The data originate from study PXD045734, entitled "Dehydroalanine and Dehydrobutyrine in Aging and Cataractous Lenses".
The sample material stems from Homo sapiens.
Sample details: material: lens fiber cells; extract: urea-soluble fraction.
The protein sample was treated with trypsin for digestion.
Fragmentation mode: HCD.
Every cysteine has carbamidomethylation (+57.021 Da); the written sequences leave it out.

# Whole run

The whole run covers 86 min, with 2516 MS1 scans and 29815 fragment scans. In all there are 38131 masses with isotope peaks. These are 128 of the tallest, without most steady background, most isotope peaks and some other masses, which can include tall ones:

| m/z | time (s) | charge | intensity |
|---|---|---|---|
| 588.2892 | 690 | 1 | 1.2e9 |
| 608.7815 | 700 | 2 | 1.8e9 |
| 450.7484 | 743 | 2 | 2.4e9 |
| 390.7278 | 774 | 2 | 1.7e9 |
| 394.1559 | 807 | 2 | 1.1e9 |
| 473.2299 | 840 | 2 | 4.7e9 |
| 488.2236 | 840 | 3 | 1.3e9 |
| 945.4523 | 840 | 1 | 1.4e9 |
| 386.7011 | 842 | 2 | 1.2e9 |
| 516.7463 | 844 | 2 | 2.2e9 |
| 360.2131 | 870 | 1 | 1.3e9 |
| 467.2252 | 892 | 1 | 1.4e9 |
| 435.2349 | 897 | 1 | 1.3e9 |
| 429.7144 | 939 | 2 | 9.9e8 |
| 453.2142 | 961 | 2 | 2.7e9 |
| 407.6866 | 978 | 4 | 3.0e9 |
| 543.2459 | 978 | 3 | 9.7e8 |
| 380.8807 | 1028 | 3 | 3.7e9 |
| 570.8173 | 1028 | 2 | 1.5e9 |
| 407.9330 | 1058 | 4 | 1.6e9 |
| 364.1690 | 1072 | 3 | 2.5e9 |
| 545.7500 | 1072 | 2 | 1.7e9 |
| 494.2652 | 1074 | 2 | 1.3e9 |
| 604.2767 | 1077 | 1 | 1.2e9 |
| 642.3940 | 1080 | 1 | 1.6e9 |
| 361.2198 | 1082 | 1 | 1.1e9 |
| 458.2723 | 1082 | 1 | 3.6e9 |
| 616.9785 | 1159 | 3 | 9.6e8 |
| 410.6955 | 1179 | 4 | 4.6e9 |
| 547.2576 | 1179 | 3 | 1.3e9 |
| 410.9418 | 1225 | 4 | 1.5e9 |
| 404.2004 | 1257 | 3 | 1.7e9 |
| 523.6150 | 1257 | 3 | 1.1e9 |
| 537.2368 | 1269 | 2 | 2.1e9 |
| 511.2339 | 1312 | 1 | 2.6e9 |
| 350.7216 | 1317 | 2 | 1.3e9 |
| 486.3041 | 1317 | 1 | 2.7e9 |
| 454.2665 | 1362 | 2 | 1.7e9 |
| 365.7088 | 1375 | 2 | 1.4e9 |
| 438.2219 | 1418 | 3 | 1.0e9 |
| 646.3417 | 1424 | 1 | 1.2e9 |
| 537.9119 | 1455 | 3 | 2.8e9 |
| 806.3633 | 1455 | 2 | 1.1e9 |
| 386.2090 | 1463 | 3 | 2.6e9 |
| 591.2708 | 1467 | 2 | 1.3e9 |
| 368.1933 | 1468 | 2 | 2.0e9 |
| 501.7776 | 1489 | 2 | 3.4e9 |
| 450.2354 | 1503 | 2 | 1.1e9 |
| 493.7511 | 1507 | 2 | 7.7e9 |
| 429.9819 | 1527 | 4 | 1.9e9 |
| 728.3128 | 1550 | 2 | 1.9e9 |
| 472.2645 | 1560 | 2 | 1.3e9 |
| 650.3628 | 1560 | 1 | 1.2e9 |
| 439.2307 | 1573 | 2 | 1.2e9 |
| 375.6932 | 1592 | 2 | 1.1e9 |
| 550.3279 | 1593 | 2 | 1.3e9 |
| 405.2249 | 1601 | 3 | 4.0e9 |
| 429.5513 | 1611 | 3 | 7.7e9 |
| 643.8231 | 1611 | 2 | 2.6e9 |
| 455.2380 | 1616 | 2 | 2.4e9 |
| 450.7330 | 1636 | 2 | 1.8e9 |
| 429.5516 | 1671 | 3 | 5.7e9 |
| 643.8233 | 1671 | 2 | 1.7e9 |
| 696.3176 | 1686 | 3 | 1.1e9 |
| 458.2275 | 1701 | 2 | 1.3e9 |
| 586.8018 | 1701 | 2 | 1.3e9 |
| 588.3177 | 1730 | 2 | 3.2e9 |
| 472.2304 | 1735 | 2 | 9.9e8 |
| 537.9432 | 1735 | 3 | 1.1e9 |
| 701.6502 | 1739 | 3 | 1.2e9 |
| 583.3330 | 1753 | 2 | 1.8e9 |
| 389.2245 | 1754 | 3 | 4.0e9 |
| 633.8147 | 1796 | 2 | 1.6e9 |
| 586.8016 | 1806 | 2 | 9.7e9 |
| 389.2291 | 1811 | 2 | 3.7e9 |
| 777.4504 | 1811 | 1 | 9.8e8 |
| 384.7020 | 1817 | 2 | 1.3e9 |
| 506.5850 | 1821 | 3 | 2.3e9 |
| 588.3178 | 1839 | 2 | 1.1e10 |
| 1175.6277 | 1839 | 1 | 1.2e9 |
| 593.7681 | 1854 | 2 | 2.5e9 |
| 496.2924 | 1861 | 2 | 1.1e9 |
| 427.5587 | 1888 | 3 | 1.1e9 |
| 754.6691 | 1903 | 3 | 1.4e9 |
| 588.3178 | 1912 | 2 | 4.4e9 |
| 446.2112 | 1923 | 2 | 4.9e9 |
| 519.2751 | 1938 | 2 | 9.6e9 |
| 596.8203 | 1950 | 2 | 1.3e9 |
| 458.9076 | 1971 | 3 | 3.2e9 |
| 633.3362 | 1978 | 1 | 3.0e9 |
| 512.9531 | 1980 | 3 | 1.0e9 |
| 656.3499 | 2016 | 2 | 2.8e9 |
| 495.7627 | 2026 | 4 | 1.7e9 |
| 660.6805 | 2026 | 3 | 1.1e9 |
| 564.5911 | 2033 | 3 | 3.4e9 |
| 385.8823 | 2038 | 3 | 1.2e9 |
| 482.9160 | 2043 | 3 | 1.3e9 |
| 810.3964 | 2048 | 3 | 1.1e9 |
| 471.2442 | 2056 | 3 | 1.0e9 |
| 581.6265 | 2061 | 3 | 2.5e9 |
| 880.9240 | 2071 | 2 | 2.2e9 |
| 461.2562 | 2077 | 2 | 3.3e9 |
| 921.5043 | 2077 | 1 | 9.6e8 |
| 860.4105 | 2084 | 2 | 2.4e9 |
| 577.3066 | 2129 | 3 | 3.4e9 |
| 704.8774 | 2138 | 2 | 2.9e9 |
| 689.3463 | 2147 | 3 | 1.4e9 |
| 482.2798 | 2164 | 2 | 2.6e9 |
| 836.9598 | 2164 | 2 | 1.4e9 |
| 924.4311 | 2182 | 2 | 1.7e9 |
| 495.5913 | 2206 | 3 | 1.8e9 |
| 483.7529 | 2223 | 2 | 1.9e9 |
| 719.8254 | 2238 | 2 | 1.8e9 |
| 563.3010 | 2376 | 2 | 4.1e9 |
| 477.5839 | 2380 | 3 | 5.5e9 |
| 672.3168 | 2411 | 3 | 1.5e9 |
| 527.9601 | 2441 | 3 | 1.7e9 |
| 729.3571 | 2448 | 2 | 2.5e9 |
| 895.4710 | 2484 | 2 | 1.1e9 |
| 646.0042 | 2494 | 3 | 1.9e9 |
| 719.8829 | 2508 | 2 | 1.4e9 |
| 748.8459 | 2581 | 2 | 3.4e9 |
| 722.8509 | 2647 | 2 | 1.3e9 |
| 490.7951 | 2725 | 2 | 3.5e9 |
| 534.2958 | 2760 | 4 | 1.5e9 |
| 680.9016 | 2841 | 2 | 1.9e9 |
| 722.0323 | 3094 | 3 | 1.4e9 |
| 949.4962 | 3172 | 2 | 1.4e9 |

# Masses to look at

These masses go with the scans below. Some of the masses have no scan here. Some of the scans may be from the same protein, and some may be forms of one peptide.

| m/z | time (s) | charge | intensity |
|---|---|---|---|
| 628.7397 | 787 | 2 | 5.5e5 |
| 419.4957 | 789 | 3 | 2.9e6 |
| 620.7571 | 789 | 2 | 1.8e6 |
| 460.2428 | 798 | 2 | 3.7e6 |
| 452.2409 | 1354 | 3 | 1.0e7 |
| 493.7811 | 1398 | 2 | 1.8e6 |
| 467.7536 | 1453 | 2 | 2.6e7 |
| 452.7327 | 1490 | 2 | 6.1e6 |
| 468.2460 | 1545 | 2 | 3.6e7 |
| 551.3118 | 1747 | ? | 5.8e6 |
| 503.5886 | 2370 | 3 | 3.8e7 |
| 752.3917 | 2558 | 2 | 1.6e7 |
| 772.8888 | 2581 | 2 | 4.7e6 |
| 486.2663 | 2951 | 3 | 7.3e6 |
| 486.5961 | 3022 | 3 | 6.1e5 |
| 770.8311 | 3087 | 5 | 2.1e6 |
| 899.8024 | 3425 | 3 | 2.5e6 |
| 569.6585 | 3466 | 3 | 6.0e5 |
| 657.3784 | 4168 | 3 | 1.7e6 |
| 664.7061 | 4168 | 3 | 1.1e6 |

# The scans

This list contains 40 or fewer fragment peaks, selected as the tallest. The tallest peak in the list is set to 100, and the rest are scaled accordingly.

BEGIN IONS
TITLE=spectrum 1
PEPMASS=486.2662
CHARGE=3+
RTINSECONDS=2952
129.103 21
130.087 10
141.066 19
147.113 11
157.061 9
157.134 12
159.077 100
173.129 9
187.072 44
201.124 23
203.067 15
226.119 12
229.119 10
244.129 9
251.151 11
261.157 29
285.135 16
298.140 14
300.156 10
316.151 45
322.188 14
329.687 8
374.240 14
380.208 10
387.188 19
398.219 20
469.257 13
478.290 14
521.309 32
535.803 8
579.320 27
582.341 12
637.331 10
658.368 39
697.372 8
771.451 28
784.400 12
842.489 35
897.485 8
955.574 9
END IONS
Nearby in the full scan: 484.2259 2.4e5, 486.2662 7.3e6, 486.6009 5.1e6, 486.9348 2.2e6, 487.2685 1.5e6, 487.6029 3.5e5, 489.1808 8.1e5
Sequence: DALSDLALHFLNK (confidence 99%)
From: T-complex protein 1 subunit delta (CCT4, P50991)
Peak identities:
ion	m/z
y1-H2O	129.103
y1-NH3	130.087
y1	147.113
a2	159.077
internal LS-CO	173.129
b2	187.072
internal LS	201.124
internal SD	203.067
internal DL	229.119
y2-NH3	244.129
internal LH	251.151
y2	261.157
internal HF	285.135
internal LSD-H2O	298.140
b3	300.156
internal LSD	316.151
internal ALH	322.188
y5++	329.687
y3	374.240
b4	387.188
internal LHF	398.219
internal ALHF	469.257
y8++	478.290
y4	521.309
y9++	535.803
y10++	579.320
y5	658.368
y6	771.451
y7	842.489
y8	955.574

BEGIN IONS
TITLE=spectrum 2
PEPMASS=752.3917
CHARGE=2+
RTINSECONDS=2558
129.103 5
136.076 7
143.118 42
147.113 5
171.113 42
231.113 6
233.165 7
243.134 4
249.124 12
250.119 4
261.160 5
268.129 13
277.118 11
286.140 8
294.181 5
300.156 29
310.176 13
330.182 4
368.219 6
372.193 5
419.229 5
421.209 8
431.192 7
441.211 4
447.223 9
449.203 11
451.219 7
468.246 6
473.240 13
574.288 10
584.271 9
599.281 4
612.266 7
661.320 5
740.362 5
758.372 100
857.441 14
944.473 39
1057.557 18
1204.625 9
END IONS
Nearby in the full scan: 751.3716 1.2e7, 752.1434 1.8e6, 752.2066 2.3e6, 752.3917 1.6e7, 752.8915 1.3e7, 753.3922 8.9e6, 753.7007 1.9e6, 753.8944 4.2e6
Sequence: GLEFLSVPSTYYK (confidence 99%)
From: 4-hydroxyphenylpyruvate dioxygenase (HPD, P32754)
Peak identities:
ion	m/z
y1-H2O	129.103
imm(Y)	136.076
a2	143.118
y1	147.113
b2	171.113
internal FL-CO	233.165
internal LE	243.134
internal EF-CO	249.124
internal FL	261.160
internal PST-H2O	268.129
internal EF	277.118
internal PST	286.140
b3	300.156
y2	310.176
a4	419.229
b4	447.223
internal PSTY	449.203
y3	473.240
y4	574.288
internal PSTYY	612.266
y5	661.320
y6-H2O	740.362
y6	758.372
y7	857.441
y8	944.473
y9	1057.557
y10	1204.625

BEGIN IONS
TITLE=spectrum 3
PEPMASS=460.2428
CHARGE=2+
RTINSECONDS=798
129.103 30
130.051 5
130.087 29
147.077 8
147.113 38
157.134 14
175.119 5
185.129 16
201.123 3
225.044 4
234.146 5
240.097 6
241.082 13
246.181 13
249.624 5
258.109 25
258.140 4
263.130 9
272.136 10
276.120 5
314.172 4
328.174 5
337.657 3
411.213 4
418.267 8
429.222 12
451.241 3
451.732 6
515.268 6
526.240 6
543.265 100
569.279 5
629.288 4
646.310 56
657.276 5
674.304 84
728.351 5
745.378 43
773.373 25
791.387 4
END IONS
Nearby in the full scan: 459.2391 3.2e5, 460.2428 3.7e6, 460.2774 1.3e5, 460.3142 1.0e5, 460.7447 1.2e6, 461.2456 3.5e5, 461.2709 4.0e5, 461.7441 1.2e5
Sequence: RGNTNMVK (confidence 99%)
From: Ankyrin-2 (ANK2, Q01484)
Peak identities:
ion	m/z
y1-H2O	129.103
y1-NH3	130.087
y1	147.113
y2	246.181
b5-H2O++	263.130
b5++	272.136
b3	328.174
b6++	337.657
b4-H2O	411.213
b4	429.222
precursor-H2O++	451.241
precursor-NH3++	451.732
a5	515.268
b5-NH3	526.240
b5	543.265
a6	646.310
b6-NH3	657.276
b6	674.304
a7	745.378
b7	773.373

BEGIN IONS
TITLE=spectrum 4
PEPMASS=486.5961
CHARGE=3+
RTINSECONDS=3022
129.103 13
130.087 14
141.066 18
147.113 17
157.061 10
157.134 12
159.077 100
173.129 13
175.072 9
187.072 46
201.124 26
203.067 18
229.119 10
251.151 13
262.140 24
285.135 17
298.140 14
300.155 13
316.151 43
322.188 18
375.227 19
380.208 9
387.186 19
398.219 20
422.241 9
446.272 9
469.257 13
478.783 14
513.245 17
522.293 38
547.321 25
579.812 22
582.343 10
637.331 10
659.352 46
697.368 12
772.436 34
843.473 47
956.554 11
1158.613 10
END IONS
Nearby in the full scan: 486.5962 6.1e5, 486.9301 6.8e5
Relative to scan 1, the neutral mass is about 0.99 Da heavier. The peaks in common include that scan's b2, b3, b4 and y1. Shifted by that mass: scan 1's y2 to 262.140, y3 to 375.227, y4 to 522.293, y5 to 659.352, y6 to 772.436.
Sequence: DALSDLALHFLN[Deamidated]K (confidence 90%)
From: T-complex protein 1 subunit delta (CCT4, P50991)
Peak identities:
ion	m/z
y1-H2O	129.103
y1-NH3	130.087
y1	147.113
a2	159.077
internal LS-CO	173.129
internal SD-CO	175.072
b2	187.072
internal LS	201.124
internal SD	203.067
internal DL	229.119
internal LH	251.151
y2	262.140
internal HF	285.135
internal LSD-H2O	298.140
b3	300.155
internal LSD	316.151
internal ALH	322.188
y3	375.227
b4	387.186
internal LHF	398.219
y7++	422.241
internal ALHF	469.257
y8++	478.783
internal HFLN[Deamidated]	513.245
y4	522.293
y10++	579.812
y5	659.352
y6	772.436
y7	843.473
y8	956.554
y10	1158.613

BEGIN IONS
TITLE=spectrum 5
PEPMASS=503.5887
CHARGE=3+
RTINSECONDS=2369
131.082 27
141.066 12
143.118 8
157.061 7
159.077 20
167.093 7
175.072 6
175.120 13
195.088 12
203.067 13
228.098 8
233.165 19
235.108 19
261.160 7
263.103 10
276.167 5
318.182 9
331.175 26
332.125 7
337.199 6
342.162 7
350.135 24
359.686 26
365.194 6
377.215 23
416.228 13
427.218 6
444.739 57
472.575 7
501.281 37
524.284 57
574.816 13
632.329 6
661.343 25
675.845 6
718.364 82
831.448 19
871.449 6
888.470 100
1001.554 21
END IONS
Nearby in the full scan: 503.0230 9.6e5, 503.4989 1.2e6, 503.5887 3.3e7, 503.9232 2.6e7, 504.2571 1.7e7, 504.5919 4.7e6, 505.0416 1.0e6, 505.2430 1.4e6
Sequence: GTSDFLGLGHFTTR (confidence 99%)
From: Lactase-like protein (LCTL, Q6UWM7)
Peak identities:
ion	m/z
a2	131.082
b2-H2O	141.066
b2	159.077
internal GH-CO	167.093
internal SD-CO	175.072
y1	175.120
internal GH	195.088
internal SD	203.067
b3-H2O	228.098
internal FL-CO	233.165
internal DF-CO	235.108
internal FL	261.160
internal DF	263.103
y2	276.167
internal FLG	318.182
y5++	331.175
internal SDF-H2O	332.125
internal SDF	350.135
y6++	359.686
internal GLGH	365.194
y3	377.215
y7++	416.228
y8++	444.739
y9++	501.281
y4	524.284
y10++	574.816
y11++	632.329
y5	661.343
y12++	675.845
y6	718.364
y7	831.448
y8-NH3	871.449
y8	888.470
y9	1001.554

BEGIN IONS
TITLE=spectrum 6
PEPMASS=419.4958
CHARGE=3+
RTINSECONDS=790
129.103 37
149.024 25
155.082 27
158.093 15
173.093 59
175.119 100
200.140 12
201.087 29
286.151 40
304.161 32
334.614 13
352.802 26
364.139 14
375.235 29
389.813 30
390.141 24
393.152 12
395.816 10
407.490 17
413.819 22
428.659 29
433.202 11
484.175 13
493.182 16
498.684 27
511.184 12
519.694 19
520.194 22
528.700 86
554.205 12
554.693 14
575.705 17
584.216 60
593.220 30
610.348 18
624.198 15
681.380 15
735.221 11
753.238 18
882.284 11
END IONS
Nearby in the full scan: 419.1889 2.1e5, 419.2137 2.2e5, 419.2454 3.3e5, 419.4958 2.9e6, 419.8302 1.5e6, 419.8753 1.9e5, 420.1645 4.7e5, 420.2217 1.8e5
Sequence: AEASSDPGAEER plus a calcium ion in place of two protons (+37.947 Da), site not determined (confidence 90%)
From: Lymphocyte-specific protein 1 (LSP1, P33241)
Peak identities:
ion	m/z
internal PG	155.082
y1-NH3	158.093
a2	173.093
y1	175.119
b2	201.087
y2-H2O	286.151
y2	304.161
y10+++	352.802
y11+++	395.816
precursor-NH3+++	413.819
y3	433.202
y9-H2O++	484.175
y9++	493.182
y10-H2O++	519.694
y10-H2O++ M+1	520.194
y10++	528.700
y11-H2O++	584.216
y11++	593.220
b8-H2O	735.221
b8	753.238

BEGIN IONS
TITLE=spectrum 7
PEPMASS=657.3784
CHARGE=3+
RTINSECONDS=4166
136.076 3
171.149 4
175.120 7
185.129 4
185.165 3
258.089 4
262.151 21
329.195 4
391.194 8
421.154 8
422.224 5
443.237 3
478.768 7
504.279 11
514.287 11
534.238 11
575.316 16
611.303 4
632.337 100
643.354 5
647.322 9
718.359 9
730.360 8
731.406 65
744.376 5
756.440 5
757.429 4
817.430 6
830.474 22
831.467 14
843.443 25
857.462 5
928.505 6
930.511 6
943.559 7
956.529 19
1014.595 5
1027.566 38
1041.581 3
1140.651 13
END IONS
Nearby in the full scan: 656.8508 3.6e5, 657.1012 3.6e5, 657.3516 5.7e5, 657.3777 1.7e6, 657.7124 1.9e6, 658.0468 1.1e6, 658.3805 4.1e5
Sequence: VPIPCYLIALVVGALESR (confidence 99%)
From: Leukotriene A-4 hydrolase (LTA4H, P09960)
Peak identities:
ion	m/z
imm(Y)	136.076
y1	175.120
internal IA	185.129
internal PC	258.089
y2	262.151
y3	391.194
internal PCY	421.154
y4	504.279
internal IPCY	534.238
y5	575.316
y6	632.337
internal PCYLI	647.322
internal PCYLIA	718.359
b6	730.360
y7	731.406
internal PIPCYL	744.376
y8	830.474
b7	843.443
y9	943.559
b8	956.529
y10	1014.595
b9	1027.566
b10	1140.651
Apparently also in the isolation window: IPADVDPLTITSSLSSDGVLTVNGPR (4+, m/z 656.85): y3 329.195, y4 443.237, b6 611.303, y6 643.354, y7 756.440

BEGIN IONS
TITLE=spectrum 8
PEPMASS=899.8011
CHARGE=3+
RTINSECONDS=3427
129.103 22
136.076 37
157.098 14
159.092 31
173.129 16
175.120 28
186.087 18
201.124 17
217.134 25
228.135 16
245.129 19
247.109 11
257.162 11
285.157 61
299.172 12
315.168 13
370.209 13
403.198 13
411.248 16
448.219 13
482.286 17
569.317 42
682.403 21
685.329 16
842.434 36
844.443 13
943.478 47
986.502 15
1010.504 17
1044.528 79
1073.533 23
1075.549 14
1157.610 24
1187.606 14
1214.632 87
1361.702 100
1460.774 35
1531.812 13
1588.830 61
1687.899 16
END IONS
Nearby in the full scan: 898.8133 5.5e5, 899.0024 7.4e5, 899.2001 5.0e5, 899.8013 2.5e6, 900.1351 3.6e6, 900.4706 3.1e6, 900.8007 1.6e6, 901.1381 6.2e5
Sequence: VGQYTFTAAAVGAVFGLTTCISAHVR (confidence 99%)
From: NADH dehydrogenase [ubiquinone] 1 alpha subcomplex subunit 11 (NDUFA11, Q86Y39)
Peak identities:
ion	m/z
a2	129.103
imm(Y)	136.076
b2	157.098
internal IS-CO	173.129
y1	175.120
internal GQ	186.087
internal IS	201.124
internal AVG	228.135
a3	257.162
b3	285.157
internal AAVG	299.172
internal TAAA	315.168
y3	411.248
b4	448.219
y4	482.286
y5	569.317
y6	682.403
y7	842.434
y8	943.478
b10	1010.504
y9	1044.528
y10	1157.610
y11	1214.632
y12	1361.702
y13	1460.774
y14	1531.812
y15	1588.830
y16	1687.899

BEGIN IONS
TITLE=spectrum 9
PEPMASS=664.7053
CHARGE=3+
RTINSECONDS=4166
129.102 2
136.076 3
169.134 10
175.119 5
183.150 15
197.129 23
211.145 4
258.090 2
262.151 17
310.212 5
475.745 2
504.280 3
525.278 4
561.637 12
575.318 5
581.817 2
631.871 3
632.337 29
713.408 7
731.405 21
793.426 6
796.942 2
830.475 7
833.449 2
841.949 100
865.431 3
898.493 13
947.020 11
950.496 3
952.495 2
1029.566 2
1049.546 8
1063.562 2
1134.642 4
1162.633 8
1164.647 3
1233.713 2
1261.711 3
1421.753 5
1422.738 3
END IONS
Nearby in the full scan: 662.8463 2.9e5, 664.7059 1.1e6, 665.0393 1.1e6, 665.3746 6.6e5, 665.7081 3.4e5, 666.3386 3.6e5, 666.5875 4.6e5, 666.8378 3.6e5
Sequence: unknown

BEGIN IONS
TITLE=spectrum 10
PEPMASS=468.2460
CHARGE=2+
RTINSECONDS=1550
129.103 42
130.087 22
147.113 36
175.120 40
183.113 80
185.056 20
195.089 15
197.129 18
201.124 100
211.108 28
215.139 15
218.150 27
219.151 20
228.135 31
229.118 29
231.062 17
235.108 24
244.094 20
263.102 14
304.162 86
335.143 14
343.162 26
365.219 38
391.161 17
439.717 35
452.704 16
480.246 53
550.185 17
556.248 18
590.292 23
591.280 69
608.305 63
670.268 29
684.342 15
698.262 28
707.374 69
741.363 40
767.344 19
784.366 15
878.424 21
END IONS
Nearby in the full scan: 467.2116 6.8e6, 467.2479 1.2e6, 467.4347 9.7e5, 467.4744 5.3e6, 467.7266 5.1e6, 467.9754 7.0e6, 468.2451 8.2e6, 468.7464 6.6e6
Sequence: EVVQN[Deamidated]FAK (confidence 99%)
From: Coactosin-like protein (COTL1, Q14019)
Peak identities:
ion	m/z
y1-H2O	129.103
y1-NH3	130.087
y1	147.113
a2	201.124
b2-H2O	211.108
y2	218.150
internal VQ	228.135
b2	229.118
internal N[Deamidated]F-CO	235.108
internal QN[Deamidated]	244.094
internal N[Deamidated]F	263.102
internal VQN[Deamidated]	343.162
y3	365.219
internal QN[Deamidated]F	391.161
y4	480.246
y5-NH3	591.280
y5	608.305
y6	707.374

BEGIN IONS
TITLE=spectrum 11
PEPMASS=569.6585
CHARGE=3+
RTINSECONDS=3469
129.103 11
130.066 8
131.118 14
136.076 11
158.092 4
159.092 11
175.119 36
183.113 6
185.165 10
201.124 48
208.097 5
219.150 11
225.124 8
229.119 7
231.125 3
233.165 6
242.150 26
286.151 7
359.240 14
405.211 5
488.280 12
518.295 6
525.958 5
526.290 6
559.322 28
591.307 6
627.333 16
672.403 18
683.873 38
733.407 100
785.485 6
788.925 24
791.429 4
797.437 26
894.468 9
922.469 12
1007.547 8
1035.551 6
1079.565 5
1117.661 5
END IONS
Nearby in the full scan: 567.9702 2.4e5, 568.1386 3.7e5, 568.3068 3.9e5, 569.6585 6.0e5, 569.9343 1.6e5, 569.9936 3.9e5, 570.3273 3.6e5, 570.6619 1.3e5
Sequence: IQVIDISMILAEAIR + a sodium ion in place of a proton (+21.982 Da) (site open) (confidence 90%)
From: Ribose-phosphate pyrophosphokinase 1 (PRPS1, P60891) (or a close relative)
Peak identities:
ion	m/z
y1-NH3	158.092
y1	175.119
internal IS-H2O	183.113
internal IS	201.124
b2-NH3	225.124
b2	242.150
y3	359.240
y4	488.280
y5	559.322
b5	591.307
y11++	627.333
y6	672.403
y12++	683.873
y13++	733.407
y7	785.485
y14-NH3++	788.925
b7	791.429
y14++	797.437
a8	894.468
b8	922.469
b9	1035.551

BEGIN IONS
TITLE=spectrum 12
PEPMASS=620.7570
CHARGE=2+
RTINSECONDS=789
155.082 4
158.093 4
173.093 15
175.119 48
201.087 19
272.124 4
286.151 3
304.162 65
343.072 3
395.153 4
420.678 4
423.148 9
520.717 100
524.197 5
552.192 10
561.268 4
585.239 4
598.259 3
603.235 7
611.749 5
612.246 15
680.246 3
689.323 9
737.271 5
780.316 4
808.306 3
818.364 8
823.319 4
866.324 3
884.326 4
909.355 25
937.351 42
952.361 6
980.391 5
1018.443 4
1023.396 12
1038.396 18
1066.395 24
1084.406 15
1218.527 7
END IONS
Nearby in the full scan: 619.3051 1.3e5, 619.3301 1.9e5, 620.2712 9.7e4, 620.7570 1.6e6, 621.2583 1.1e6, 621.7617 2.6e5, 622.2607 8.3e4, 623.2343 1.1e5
Compared with scan 6, this peptide measures about 15.97 Da lighter. Shared peaks include that scan's b2, y1 and y2. Moved by the same mass, divided by the ion's charge: that scan's b8 to 737.271, y10++ to 520.717, y11++ to 585.239.
Sequence: AEASSDPGAEER plus a sodium ion in place of a proton (+21.982 Da), site not determined (confidence 90%)
From: Lymphocyte-specific protein 1 (LSP1, P33241)
Peak identities:
ion	m/z
internal PG	155.082
y1-NH3	158.093
a2	173.093
y1	175.119
b2	201.087
b3	272.124
y2-H2O	286.151
y2	304.162
y10++	520.717
y5	561.268
y11++	585.239
precursor-H2O++	611.749
precursor-NH3++	612.246
b7	680.246
b8	737.271
a9	780.316
b9	808.306
a10	909.355
b10	937.351
y9-NH3	952.361
y10-NH3	1023.396
a11	1038.396
b11	1066.395

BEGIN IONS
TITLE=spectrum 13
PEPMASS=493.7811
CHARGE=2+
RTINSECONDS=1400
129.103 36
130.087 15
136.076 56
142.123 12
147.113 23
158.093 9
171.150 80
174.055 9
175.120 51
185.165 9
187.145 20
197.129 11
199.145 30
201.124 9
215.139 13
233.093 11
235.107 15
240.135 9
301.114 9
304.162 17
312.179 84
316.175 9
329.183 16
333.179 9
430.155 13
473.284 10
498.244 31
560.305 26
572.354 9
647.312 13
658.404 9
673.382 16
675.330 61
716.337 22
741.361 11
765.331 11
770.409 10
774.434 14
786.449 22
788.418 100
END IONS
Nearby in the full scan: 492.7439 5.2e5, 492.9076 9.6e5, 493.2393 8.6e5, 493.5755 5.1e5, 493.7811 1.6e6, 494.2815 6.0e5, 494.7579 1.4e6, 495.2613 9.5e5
Sequence: VVLGDQDLK (confidence 65%) or anything else (confidence 35%)
From: Factor VII-activating protease (HABP2, Q14520), if the peptide is right
Peak identities:
ion	m/z
y1-H2O	129.103
y1-NH3	130.087
y1	147.113
a2	171.150
b2	199.145
internal GDQ	301.114
y6	675.330
y7-H2O	770.409
y7	788.418

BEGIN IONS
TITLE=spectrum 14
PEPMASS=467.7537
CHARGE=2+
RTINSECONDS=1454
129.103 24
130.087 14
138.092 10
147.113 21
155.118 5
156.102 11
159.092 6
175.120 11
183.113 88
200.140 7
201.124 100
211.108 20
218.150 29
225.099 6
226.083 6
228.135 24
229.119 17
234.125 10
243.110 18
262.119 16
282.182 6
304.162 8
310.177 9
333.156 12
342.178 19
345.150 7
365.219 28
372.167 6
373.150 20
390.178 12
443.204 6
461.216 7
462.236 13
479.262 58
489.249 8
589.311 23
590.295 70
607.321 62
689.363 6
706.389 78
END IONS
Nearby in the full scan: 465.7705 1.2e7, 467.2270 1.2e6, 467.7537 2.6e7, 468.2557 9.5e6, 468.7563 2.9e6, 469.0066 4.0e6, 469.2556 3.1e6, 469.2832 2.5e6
Relative to scan 10, the neutral mass is about 0.98 Da lighter. The peaks in common include that scan's b2, y1, y2 and y3. Shifted by that mass: scan 10's y4 to 479.262, y5 to 607.321, y6 to 706.389.
Sequence: EVVQNFAK (confidence 99%)
From: Coactosin-like protein (COTL1, Q14019)
Peak identities:
ion	m/z
y1-H2O	129.103
y1-NH3	130.087
y1	147.113
y2-H2O	200.140
a2	201.124
b2-H2O	211.108
y2	218.150
internal VQ	228.135
b2	229.119
internal NF-CO	234.125
internal QN	243.110
internal NF	262.119
y5++	304.162
b3-H2O	310.177
internal NFA	333.156
internal VQN	342.178
y3	365.219
internal QNF	390.178
internal QNFA	461.216
y4-NH3	462.236
y4	479.262
internal VQNF	489.249
y5-NH3	590.295
y5	607.321
y6-NH3	689.363
y6	706.389

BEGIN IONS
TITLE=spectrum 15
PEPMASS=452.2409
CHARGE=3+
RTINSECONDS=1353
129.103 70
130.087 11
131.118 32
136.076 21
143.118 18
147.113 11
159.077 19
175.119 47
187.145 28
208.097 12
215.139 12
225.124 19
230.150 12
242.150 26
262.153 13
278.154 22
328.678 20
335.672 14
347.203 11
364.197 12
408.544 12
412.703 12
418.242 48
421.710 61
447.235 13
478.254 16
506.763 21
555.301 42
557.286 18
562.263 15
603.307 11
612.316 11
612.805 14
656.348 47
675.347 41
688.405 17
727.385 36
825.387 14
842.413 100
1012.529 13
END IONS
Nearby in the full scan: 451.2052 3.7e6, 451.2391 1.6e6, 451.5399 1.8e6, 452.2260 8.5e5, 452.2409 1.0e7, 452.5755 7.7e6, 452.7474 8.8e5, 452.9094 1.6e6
Sequence: none found

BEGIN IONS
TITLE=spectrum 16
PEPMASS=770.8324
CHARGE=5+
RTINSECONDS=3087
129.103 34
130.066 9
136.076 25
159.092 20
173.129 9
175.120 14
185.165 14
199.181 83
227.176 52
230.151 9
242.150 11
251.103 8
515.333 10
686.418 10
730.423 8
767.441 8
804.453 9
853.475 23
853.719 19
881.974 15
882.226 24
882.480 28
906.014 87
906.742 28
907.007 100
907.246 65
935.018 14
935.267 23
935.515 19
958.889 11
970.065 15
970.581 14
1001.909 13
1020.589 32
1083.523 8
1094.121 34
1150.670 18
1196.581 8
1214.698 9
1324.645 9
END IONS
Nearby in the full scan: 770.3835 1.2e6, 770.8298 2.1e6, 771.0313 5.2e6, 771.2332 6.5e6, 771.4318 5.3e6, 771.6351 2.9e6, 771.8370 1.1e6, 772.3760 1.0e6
Sequence: ILVDYDEKGYLLQIFTKPVQDRPTLFLEVIQR (confidence 90%)
From: 4-hydroxyphenylpyruvate dioxygenase (HPD, P32754)
Peak identities:
ion	m/z
imm(Y)	136.076
y1	175.120
a2	199.181
b2	227.176
internal TK	230.151
internal LQ	242.150
y4	515.333
y11++	686.418
y19+++	767.441
y15++	906.014
y24+++	958.889
y16++	970.065
y17++	1020.589
y18++	1094.121
y19++	1150.670
b10	1196.581
y20++	1214.698

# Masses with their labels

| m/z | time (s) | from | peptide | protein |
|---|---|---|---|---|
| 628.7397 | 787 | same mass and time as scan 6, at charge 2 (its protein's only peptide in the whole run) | AEASSDPGAEER + a calcium ion in place of two protons (+37.947 Da) (site open) | LSP1 (rests on one peptide) |
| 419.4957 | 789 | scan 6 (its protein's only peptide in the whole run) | AEASSDPGAEER, carrying a calcium ion in place of two protons (+37.947 Da) at an undetermined site | LSP1 (rests on one peptide) |
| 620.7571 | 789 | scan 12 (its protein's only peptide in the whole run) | AEASSDPGAEER + a sodium ion in place of a proton (+21.982 Da) (site open) | LSP1 (rests on one peptide) |
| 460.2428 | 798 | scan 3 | RGNTNMVK | ANK2 |
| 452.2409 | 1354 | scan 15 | unknown | - |
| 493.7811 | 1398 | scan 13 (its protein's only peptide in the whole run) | VVLGDQDLK (uncertain) | HABP2, if the peptide is right (rests on one peptide) |
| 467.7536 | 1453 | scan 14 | EVVQNFAK | COTL1 |
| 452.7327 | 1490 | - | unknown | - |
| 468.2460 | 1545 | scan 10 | EVVQN[Deamidated]FAK | COTL1 |
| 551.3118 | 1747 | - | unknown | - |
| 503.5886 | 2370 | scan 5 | GTSDFLGLGHFTTR | LCTL |
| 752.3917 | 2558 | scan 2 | GLEFLSVPSTYYK | HPD |
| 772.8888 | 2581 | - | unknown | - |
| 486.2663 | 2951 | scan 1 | DALSDLALHFLNK | CCT4 |
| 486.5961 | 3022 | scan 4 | DALSDLALHFLN[Deamidated]K | CCT4 |
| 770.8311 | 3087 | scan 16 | ILVDYDEKGYLLQIFTKPVQDRPTLFLEVIQR | HPD |
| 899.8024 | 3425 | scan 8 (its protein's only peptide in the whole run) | VGQYTFTAAAVGAVFGLTTCISAHVR | NDUFA11 (rests on one peptide) |
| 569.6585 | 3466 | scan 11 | IQVIDISMILAEAIR, carrying a sodium ion in place of a proton (+21.982 Da) at an undetermined site | PRPS1 (or a close relative) |
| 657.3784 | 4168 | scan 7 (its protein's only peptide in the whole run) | VPIPCYLIALVVGALESR | LTA4H (rests on one peptide) |
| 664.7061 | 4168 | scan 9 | unknown | - |

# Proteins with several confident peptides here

- Scans 2 and 16: 2 peptides of 4-hydroxyphenylpyruvate dioxygenase (HPD, P32754). These scans cover residues 285-297 and 322-353 of its 393 residues.